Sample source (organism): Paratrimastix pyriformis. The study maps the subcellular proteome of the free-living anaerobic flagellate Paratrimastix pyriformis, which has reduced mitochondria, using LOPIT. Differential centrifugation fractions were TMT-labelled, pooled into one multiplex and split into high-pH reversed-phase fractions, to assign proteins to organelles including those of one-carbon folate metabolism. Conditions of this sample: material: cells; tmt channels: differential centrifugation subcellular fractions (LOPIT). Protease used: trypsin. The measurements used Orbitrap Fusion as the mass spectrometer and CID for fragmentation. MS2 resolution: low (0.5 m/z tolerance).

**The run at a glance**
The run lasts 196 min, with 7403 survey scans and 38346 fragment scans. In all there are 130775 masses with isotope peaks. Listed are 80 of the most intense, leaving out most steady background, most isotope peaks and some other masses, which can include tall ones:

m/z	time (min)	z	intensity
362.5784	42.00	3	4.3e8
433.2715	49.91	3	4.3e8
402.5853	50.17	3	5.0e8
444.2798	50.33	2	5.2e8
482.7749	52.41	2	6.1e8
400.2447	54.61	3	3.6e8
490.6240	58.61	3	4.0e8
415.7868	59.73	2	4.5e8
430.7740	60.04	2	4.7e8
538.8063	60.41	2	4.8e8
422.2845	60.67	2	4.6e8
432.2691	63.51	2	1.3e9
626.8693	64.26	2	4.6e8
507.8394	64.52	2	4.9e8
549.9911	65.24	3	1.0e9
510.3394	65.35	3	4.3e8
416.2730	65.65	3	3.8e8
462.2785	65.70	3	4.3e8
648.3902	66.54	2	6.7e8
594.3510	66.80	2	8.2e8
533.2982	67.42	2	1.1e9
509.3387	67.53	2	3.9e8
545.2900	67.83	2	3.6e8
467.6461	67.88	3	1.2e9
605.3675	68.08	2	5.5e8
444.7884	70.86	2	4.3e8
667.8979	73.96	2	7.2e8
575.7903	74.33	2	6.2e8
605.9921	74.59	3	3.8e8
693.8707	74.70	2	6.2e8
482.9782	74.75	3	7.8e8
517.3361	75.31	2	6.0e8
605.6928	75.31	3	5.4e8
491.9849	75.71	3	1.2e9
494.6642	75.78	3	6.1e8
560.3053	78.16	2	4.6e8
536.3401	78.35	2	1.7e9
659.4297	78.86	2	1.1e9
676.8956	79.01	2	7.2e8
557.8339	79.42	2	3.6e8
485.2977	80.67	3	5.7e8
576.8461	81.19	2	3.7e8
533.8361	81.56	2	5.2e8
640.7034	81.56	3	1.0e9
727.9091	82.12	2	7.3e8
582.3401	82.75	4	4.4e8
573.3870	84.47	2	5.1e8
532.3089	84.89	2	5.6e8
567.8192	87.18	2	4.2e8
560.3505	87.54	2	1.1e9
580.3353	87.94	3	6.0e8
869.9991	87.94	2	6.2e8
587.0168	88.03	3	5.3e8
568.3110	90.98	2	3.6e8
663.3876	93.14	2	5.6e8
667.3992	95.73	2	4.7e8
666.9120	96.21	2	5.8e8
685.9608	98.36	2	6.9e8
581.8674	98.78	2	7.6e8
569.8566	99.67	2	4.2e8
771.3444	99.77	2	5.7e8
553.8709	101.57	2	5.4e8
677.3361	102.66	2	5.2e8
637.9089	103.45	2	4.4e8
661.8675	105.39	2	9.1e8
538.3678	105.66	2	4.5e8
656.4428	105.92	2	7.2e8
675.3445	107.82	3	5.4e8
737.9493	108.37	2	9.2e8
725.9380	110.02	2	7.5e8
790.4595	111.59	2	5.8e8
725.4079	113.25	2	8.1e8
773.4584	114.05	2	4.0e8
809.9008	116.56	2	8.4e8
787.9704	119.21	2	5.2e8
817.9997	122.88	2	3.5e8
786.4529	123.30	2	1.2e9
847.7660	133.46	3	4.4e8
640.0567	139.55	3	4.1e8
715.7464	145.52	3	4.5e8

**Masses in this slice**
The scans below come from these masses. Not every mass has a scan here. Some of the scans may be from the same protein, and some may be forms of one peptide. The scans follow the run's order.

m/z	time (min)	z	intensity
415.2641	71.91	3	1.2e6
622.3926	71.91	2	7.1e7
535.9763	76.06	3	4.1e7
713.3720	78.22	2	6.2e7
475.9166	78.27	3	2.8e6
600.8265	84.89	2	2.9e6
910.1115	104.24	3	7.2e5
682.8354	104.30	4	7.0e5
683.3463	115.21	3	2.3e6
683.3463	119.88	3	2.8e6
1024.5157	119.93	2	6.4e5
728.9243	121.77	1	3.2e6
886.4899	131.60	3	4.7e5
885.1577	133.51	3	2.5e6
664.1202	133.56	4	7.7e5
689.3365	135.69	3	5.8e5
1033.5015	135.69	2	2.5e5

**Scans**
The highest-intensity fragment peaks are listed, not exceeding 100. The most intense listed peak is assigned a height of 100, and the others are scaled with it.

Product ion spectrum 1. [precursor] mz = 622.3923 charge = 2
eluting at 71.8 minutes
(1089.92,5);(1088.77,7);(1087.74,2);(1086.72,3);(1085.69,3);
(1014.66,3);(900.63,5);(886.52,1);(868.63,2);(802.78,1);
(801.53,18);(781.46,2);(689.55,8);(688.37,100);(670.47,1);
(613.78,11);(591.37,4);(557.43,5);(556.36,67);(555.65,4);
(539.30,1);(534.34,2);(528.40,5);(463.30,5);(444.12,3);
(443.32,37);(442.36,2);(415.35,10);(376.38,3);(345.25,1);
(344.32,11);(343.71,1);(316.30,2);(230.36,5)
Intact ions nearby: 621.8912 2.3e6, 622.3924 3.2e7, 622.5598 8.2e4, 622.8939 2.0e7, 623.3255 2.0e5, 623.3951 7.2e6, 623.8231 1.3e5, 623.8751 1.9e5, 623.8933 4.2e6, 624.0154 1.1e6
Fragment annotation: 376.38 y_1 +K[TMT6plex] | 463.30 y_2 +S | 534.34 y_3 +A | 591.37 y_4 +G | 688.37 y_5 +P | 801.53 y_6 +I | 900.63 y_7 +V | 344.32 b_1 +[TMT6plex]-N | 443.32 b_2 +V | 556.36 b_3 +I | 781.46 b_6 +PGA | 539.30 b_3-NH3 | 415.35 a_2 | 528.40 a_3 | 557.43 b_3 M+1 | 689.55 y_5 M+1
Leading candidate: [TMT6plex]-NVIPGASK[TMT6plex] - 0.99

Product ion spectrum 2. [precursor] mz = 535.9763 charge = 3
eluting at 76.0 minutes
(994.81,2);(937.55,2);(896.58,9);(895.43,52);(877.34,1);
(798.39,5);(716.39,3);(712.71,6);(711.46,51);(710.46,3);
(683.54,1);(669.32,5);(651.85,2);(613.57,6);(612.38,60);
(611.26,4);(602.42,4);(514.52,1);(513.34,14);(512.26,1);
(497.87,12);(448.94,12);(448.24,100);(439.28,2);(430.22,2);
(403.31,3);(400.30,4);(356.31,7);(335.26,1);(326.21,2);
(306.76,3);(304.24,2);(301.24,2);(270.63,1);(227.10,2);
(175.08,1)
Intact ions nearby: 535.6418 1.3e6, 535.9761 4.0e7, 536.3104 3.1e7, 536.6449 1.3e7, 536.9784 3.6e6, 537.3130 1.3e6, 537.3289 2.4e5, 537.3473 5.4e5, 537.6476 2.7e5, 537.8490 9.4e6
Fragment annotation: 175.08 y_1 +R | 403.31 y_3 +VE | 669.32 y_5 +EH | 798.39 y_6 +E | 895.43 y_7 +P | 448.24 y_7^2 | 497.87 y_8^2 +V | 301.24 b_1 +[TMT6plex]-A | 400.30 b_2 +V | 513.34 b_3 +I | 612.38 b_4 +V | 306.76 b_4^2 | 711.46 b_5 +V | 356.31 b_5^2 | 937.55 b_7 +PE | 602.42 b_9^2 +EH | 651.85 b_10^2 +V | 716.39 b_11^2 +E | 439.28 y_7-H2O^2 | 514.52 b_3 M+1 | 613.57 b_4 M+1 | 896.58 y_7 M+1
Leading candidate: [TMT6plex]-AVIVVPEEHVER - 0.99

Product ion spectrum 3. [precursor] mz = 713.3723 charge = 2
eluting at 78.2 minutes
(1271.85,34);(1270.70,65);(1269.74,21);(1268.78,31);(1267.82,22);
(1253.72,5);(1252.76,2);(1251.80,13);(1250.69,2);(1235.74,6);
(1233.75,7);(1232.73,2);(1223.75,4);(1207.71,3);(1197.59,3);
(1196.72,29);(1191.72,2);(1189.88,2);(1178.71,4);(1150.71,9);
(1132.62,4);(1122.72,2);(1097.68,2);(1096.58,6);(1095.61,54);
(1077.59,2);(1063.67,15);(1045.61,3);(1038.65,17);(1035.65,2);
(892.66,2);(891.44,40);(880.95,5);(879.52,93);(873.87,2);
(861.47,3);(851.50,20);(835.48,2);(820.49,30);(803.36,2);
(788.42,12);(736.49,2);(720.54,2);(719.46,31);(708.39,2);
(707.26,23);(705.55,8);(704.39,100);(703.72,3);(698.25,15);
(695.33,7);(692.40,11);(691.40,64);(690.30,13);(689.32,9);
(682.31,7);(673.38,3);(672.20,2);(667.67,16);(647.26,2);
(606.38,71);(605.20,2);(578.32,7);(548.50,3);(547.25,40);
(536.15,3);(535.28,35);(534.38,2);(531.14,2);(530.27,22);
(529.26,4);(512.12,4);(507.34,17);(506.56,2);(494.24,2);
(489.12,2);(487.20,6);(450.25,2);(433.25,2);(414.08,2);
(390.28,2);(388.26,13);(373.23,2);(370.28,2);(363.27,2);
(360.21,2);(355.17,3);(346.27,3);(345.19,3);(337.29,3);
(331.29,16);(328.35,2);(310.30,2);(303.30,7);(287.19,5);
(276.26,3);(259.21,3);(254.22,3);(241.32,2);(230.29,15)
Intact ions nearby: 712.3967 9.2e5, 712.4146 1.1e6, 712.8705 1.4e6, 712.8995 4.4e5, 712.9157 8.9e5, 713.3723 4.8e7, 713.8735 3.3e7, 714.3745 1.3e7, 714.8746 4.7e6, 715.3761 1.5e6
Fragment annotation: 276.26 y_2 +TR | 363.27 y_3 +S | 450.25 y_4 +S | 547.25 y_5 +P | 707.26 y_6 +C[Carbamidomethyl] | 820.49 y_7 +L | 891.44 y_8 +A | 1038.65 y_9 +F | 1095.61 y_10 +G | 331.29 b_1 +[TMT6plex]-T | 388.26 b_2 +G | 535.28 b_3 +F | 606.38 b_4 +A | 719.46 b_5 +L | 879.52 b_6 +C[Carbamidomethyl] | 1063.67 b_8 +PS | 1150.71 b_9 +S | 1251.80 b_10 +T | 259.21 y_2-NH3 | 529.26 y_5-H2O | 530.27 y_5-NH3 | 689.32 y_6-H2O | 690.30 y_6-NH3 | 861.47 b_6-H2O | 1045.61 b_8-H2O | 1132.62 b_9-H2O | 1233.75 b_10-H2O | 303.30 a_1 | 360.21 a_2 | 507.34 a_3 | 578.32 a_4 | 851.50 a_6 | 704.39 p-H2O^2 | 531.14 y_5-NH3 M+1 | 536.15 b_3 M+1 | 708.39 y_6 M+1 | 720.54 b_5 M+1 | 1096.58 y_10 M+1 | 1252.76 b_10 M+1
Leading candidate: [TMT6plex]-TGFALC[Carbamidomethyl]PSSTR - 0.99

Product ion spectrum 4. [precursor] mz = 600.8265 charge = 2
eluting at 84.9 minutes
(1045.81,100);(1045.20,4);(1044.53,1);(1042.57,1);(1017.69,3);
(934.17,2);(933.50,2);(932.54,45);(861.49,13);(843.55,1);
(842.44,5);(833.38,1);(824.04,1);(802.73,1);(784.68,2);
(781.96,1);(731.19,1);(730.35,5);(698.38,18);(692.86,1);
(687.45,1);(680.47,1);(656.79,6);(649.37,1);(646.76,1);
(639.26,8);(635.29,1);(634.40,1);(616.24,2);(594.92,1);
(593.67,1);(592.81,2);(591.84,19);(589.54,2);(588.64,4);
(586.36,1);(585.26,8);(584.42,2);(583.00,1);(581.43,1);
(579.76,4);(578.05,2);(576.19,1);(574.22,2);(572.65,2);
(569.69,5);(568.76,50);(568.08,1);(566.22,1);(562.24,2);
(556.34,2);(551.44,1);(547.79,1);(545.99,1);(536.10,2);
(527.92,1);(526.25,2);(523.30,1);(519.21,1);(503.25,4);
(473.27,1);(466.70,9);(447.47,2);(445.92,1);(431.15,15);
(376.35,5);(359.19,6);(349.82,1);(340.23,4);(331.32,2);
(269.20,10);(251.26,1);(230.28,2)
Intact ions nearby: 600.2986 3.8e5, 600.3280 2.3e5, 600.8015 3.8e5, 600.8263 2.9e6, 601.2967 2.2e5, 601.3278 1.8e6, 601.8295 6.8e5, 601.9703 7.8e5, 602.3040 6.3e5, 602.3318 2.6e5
Fragment annotation: 269.20 y_2 +IH | 340.23 y_3 +A | 503.25 y_4 +Y | 616.24 y_5 +I | 842.44 y_7 +PE | 359.19 b_1 +[TMT6plex]-E | 585.26 b_3 +PE | 698.38 b_4 +I | 861.49 b_5 +Y | 932.54 b_6 +A | 591.84 p-H2O^2 | 586.36 b_3 M+1 | 843.55 y_7 M+1 | 933.50 b_6 M+1
Leading candidate: [TMT6plex]-EPEIYAIH - 0.99

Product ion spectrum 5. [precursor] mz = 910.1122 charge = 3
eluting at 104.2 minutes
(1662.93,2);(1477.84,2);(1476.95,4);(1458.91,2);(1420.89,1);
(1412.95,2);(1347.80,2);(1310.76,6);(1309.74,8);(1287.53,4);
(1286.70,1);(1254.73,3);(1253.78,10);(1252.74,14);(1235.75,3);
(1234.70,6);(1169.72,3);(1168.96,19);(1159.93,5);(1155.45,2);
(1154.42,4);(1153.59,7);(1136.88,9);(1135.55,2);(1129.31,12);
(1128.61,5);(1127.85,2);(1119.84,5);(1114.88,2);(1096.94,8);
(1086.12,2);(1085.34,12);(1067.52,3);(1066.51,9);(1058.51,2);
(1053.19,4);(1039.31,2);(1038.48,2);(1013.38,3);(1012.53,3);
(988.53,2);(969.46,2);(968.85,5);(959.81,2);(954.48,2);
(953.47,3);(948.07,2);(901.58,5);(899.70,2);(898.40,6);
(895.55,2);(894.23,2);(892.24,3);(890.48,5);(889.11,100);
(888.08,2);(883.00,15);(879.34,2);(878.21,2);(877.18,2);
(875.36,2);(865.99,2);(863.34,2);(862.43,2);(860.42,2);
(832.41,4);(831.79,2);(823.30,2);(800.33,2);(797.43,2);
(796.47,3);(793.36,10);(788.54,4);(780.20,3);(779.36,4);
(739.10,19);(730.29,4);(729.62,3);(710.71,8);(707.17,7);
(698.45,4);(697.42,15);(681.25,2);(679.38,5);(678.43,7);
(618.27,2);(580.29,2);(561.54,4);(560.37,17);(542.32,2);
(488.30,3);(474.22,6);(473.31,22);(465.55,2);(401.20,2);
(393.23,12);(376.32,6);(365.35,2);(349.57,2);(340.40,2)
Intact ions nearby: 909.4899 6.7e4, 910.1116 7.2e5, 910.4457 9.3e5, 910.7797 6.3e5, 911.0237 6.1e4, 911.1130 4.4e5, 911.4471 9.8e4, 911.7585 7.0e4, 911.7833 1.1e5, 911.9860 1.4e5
Fragment annotation: 376.32 y_1 +K[TMT6plex] | 473.31 y_2 +P | 560.37 y_3 +S | 697.42 y_4 +H | 796.47 y_5 +V | 1012.53 y_7 +TD | 710.71 y_10^2 +PYM[Oxidation] | 739.10 y_11^2 +G | 788.54 y_12^2 +V | 1662.93 y_13 +S | 1168.96 y_19^2 | 393.23 b_1 +[TMT6plex]-Y | 678.43 b_4 +PGM | 793.36 b_5 +D | 953.47 b_6 +C[Carbamidomethyl] | 1066.51 b_7 +I | 1153.59 b_8 +S | 1252.74 b_9 +V | 1309.74 b_10 +G | 1085.34 b_17^2 | 1128.61 b_18^2 +S | 1135.55 b_8-H2O | 365.35 a_1 | 474.22 y_2 M+1 | 561.54 y_3 M+1 | 698.45 y_4 M+1 | 954.48 b_6 M+1 | 1067.52 b_7 M+1 | 1154.42 b_8 M+1 | 1253.78 b_9 M+1 | 1310.76 b_10 M+1
Leading candidate: [TMT6plex]-YPGMDC[Carbamidomethyl]ISVGPYM[Oxidation]TDVHSPK[TMT6plex] - 0.99

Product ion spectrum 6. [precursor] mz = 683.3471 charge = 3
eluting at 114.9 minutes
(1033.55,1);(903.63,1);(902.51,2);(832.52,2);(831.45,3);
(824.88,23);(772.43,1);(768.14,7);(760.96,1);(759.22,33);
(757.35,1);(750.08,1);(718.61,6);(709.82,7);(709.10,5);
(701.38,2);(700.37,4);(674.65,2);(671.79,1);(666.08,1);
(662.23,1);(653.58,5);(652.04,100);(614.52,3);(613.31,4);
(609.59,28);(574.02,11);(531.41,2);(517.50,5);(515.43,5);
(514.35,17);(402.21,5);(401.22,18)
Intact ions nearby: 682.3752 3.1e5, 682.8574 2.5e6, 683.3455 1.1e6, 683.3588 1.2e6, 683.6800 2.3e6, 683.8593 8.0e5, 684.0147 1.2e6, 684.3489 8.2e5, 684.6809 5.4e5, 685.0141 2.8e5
Fragment annotation: 401.22 y_3 +PER | 514.35 y_4 +L | 613.31 y_5 +V | 700.37 y_6 +S | 831.45 y_7 +M | 902.51 y_8 +A | 757.35 b_5 | 574.02 b_8^2 +M[Oxidation]EL | 609.59 b_9^2 +A | 718.61 b_11^2 +MS | 768.14 b_12^2 +V | 824.88 b_13^2 +L | 759.22 y_13^2 or b_12-H2O^2 | 515.43 y_4 M+1 | 701.38 y_6 M+1 | 832.52 y_7 M+1
Leading candidate: [TMT6plex]-TAEPEM[Oxidation]ELAMSVLPER - 0.99

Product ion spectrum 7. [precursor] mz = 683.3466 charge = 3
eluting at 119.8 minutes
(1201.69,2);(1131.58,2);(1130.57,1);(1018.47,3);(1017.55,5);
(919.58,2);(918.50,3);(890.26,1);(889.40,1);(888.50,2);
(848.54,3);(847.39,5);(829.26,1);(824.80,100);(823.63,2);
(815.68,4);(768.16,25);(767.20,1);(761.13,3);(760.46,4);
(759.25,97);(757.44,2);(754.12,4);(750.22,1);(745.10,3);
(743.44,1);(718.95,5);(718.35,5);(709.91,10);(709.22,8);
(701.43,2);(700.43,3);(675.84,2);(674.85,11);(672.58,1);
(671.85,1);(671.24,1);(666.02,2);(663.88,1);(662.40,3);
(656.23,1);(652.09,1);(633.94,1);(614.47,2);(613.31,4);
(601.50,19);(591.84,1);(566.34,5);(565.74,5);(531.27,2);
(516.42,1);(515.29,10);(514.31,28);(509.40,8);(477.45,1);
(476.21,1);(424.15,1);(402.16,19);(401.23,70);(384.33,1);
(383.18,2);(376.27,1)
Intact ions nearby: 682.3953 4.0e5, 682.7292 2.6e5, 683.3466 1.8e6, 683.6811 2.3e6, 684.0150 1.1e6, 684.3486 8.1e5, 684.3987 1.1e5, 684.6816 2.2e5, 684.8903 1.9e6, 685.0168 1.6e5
Same precursor as scan 6, but 5 min later. A modification may sit on another residue here, which would move the fragments between the two sites. The peaks in common include scan 6's b_5, b_11^2, b_12^2, b_13^2, y_3, y_4, y_5 and y_6.
Fragment annotation: 401.23 y_3 +PER | 514.31 y_4 +L | 613.31 y_5 +V | 700.43 y_6 +S | 847.39 y_7 +M[Oxidation] | 918.50 y_8 +A | 759.25 y_13^2 | 531.27 b_3 +[TMT6plex]-TAE | 757.44 b_5 +PE | 888.50 b_6 +M | 1017.55 b_7 +E | 509.40 b_7^2 | 565.74 b_8^2 +L | 1201.69 b_9 +A | 601.50 b_9^2 | 674.85 b_10^2 +M[Oxidation] | 718.35 b_11^2 +S | 768.16 b_12^2 +V | 824.80 b_13^2 +L | 709.22 b_11-H2O^2 | 515.29 y_4 M+1 | 614.47 y_5 M+1 | 701.43 y_6 M+1 | 848.54 y_7 M+1 | 889.40 b_6 M+1 | 919.58 y_8 M+1 | 1018.47 b_7 M+1
Leading candidate: [TMT6plex]-TAEPEMELAM[Oxidation]SVLPER - 0.99

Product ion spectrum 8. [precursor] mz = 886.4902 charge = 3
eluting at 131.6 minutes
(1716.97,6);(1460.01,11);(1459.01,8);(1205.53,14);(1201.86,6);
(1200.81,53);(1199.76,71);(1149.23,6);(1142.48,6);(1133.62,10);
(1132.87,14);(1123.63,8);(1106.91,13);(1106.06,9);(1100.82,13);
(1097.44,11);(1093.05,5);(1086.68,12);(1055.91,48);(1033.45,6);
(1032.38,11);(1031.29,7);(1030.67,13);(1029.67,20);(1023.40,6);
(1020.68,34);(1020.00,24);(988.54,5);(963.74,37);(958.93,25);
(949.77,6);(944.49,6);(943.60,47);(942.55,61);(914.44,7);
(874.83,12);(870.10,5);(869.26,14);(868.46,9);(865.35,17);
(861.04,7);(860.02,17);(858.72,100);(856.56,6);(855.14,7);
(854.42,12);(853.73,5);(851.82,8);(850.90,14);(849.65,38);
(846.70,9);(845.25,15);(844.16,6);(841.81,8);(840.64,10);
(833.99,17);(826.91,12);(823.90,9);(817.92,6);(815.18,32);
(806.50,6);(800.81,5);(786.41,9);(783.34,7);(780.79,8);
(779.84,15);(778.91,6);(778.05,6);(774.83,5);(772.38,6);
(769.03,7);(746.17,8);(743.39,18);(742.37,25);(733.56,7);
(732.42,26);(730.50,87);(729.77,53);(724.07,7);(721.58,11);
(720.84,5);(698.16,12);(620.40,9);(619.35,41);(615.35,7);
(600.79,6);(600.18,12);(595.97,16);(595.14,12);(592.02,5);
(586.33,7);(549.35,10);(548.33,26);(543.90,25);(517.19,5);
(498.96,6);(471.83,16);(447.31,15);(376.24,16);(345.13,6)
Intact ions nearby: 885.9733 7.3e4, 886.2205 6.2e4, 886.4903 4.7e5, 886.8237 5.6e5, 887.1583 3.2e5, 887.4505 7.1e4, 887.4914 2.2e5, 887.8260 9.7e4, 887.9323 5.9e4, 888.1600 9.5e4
Fragment annotation: 376.24 y_1 +K[TMT6plex] | 447.31 y_2 +A | 548.33 y_3 +T | 619.35 y_4 +A | 732.42 y_5 +L | 942.55 y_7 +PL | 471.83 y_7^2 | 1029.67 y_8 +S | 729.77 y_12^2 | 786.41 y_13^2 +L | 958.93 y_16^2 +PGW[Trp->Kynurenin] | 1032.38 y_17^2 +F | 742.37 b_4 | 543.90 b_7^2 +PGW[Trp->Kynurenin] | 1199.76 b_8 +L | 779.84 b_11^2 +PNM[Oxidation] | 815.18 b_12^2 +A | 858.72 b_13^2 +S | 963.74 b_15^2 +PL | 1020.00 b_16^2 +L | 1055.91 b_17^2 +A | 1106.06 b_18^2 +T | 615.35 y_10-H2O^2 | 720.84 y_12-H2O^2 | 849.65 b_13-H2O^2 | 868.46 a_6 | 549.35 y_3 M+1 | 620.40 y_4 M+1 | 733.56 y_5 M+1 | 943.60 y_7 M+1 | 1030.67 y_8 M+1 | 1200.81 b_8 M+1
Leading candidate: [TMT6plex]-LHDFPGW[Trp->Kynurenin]LPNM[Oxidation]ASPLLATAK[TMT6plex] - 0.85

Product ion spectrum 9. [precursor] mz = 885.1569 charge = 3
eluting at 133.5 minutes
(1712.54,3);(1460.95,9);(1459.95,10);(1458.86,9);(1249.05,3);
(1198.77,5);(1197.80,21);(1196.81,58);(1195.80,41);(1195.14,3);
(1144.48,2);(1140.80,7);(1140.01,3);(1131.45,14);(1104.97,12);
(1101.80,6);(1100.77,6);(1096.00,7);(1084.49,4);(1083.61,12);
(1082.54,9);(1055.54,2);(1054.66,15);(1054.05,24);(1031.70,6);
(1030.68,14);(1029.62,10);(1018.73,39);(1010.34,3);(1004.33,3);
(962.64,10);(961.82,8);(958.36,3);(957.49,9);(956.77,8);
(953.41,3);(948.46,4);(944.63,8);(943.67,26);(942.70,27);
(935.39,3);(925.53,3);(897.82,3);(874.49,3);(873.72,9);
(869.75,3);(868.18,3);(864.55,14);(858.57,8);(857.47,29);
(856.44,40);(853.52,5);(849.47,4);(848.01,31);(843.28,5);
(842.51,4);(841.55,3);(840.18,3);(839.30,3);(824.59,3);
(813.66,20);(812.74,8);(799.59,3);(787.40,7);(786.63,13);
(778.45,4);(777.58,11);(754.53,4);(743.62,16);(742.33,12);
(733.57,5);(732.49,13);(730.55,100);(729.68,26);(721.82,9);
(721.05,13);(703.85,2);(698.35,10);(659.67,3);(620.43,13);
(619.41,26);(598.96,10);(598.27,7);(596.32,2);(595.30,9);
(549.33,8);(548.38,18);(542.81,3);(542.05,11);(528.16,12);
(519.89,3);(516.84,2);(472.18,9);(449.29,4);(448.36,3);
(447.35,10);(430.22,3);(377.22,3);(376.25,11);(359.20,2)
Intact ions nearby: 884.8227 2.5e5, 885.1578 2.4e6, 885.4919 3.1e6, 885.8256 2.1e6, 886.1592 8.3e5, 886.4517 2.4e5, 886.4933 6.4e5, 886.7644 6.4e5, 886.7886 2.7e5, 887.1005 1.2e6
Relative to scan 8, the neutral mass is about 4.00 Da lighter. Recurring here: that scan's y_1, y_2, y_3, y_4, y_5, y_7, y_8 and y_13^2. Shifted by that mass, divided by the ion's charge: scan 8's b_7^2 to 542.05, b_8 to 1195.80, b_13^2 to 856.44, b_17^2 to 1054.05, y_16^2 to 956.77.
Fragment annotation: 376.25 y_1 +K[TMT6plex] | 447.35 y_2 +A | 548.38 y_3 +T | 619.41 y_4 +A | 732.49 y_5 +L | 942.70 y_7 +PL | 1029.62 y_8 +S | 1100.77 y_9 +A | 1458.86 y_12 +PNM[Oxidation] | 786.63 y_13^2 +L | 956.77 y_16^2 +PGW | 595.30 b_3 +[TMT6plex]-LHD | 742.33 b_4 +F | 1082.54 b_7 +PGW | 542.05 b_7^2 | 1195.80 b_8 +L | 703.85 b_10^2 +PN | 856.44 b_13^2 +M[Oxidation]AS | 1054.05 b_17^2 | 1083.61 y_9-NH3 | 721.05 y_12-H2O^2 | 777.58 b_11^2 or y_13-H2O^2 | 377.22 y_1 M+1 | 448.36 y_2 M+1 | 549.33 y_3 M+1 | 596.32 b_3 M+1 | 620.43 y_4 M+1 | 733.57 y_5 M+1 | 1084.49 y_9-NH3 M+1 | 1459.95 y_12 M+1
Leading candidate: [TMT6plex]-LHDFPGWLPNM[Oxidation]ASPLLATAK[TMT6plex] - 0.99

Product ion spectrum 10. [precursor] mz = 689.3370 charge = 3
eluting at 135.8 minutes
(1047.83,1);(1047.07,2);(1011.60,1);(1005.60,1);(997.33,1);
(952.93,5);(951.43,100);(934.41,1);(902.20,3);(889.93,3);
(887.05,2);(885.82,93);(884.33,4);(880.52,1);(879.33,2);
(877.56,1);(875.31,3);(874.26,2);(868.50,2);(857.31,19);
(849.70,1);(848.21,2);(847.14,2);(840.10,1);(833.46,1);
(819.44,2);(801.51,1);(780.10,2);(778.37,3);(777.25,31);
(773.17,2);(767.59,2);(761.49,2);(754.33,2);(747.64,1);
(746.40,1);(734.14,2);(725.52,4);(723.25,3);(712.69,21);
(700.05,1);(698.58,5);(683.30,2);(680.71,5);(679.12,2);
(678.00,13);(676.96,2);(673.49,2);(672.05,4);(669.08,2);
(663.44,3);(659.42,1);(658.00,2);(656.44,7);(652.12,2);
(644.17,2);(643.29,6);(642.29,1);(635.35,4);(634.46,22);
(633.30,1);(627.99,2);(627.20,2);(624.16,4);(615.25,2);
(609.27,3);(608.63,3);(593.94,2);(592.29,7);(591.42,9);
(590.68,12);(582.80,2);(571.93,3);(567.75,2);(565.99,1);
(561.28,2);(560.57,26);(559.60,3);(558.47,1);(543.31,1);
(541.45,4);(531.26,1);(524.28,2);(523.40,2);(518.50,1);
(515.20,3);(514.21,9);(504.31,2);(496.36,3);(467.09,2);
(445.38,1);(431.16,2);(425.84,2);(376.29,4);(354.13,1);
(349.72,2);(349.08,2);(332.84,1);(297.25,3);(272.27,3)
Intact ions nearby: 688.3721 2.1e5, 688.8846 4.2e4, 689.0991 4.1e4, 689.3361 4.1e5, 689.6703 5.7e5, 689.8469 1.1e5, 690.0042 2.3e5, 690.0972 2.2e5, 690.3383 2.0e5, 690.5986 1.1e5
Fragment annotation: 297.25 y_2 +MF | 514.21 y_4 +C[Carbamidomethyl]G | 643.29 y_5 +E | 884.33 y_8 +AGL | 698.58 b_4 | 712.69 b_11^2 | 777.25 b_12^2 +E | 857.31 b_13^2 +C[Carbamidomethyl] | 885.82 b_14^2 +G | 951.43 b_15^2 +M | 515.20 y_4 M+1 | 644.17 y_5 M+1
Leading candidate: [TMT6plex]-EPEIYAIHAGLEC[Carbamidomethyl]GMF - 0.99

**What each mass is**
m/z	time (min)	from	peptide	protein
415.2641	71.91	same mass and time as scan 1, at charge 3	[TMT6plex]-NVIPGASK[TMT6plex]	Aminoacyl-histidine dipeptidase (A0ABQ8UIW2)
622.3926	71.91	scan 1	[TMT6plex]-NVIPGASK[TMT6plex]	Aminoacyl-histidine dipeptidase (A0ABQ8UIW2)
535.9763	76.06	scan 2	[TMT6plex]-AVIVVPEEHVER	Aminoacyl-histidine dipeptidase (A0ABQ8UIW2)
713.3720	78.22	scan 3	[TMT6plex]-TGFALC[Carbamidomethyl]PSSTR	Aminoacyl-histidine dipeptidase (A0ABQ8UIW2)
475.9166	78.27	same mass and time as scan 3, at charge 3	[TMT6plex]-TGFALC[Carbamidomethyl]PSSTR	Aminoacyl-histidine dipeptidase (A0ABQ8UIW2)
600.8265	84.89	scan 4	[TMT6plex]-EPEIYAIH	Aminoacyl-histidine dipeptidase (A0ABQ8UIW2)
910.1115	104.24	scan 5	[TMT6plex]-YPGMDC[Carbamidomethyl]ISVGPYM[Oxidation]TDVHSPK[TMT6plex]	Aminoacyl-histidine dipeptidase (A0ABQ8UIW2)
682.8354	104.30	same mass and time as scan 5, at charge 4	[TMT6plex]-YPGMDC[Carbamidomethyl]ISVGPYM[Oxidation]TDVHSPK[TMT6plex]	Aminoacyl-histidine dipeptidase (A0ABQ8UIW2)
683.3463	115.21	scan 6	[TMT6plex]-TAEPEM[Oxidation]ELAMSVLPER	Aminoacyl-histidine dipeptidase (A0ABQ8UIW2)
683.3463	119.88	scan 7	[TMT6plex]-TAEPEMELAM[Oxidation]SVLPER	Aminoacyl-histidine dipeptidase (A0ABQ8UIW2)
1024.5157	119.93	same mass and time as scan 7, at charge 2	[TMT6plex]-TAEPEMELAM[Oxidation]SVLPER	Aminoacyl-histidine dipeptidase (A0ABQ8UIW2)
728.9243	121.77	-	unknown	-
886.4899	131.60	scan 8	[TMT6plex]-LHDFPGW[Trp->Kynurenin]LPNM[Oxidation]ASPLLATAK[TMT6plex]	Aminoacyl-histidine dipeptidase (A0ABQ8UIW2)
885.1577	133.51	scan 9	[TMT6plex]-LHDFPGWLPNM[Oxidation]ASPLLATAK[TMT6plex]	Aminoacyl-histidine dipeptidase (A0ABQ8UIW2)
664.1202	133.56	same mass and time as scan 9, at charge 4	[TMT6plex]-LHDFPGWLPNM[Oxidation]ASPLLATAK[TMT6plex]	Aminoacyl-histidine dipeptidase (A0ABQ8UIW2)
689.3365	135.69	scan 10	[TMT6plex]-EPEIYAIHAGLEC[Carbamidomethyl]GMF	Aminoacyl-histidine dipeptidase (A0ABQ8UIW2)
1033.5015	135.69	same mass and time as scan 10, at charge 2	[TMT6plex]-EPEIYAIHAGLEC[Carbamidomethyl]GMF	Aminoacyl-histidine dipeptidase (A0ABQ8UIW2)

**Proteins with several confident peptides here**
- Scans 1, 2, 3, 4, 5, 6, 7, 8, 9 and 10: 8 peptides of Aminoacyl-histidine dipeptidase (PAPYR_4967, A0ABQ8UIW2). These scans cover residues 264-283, 301-327, 407-426, 436-451 and 455-474 of its 497 residues.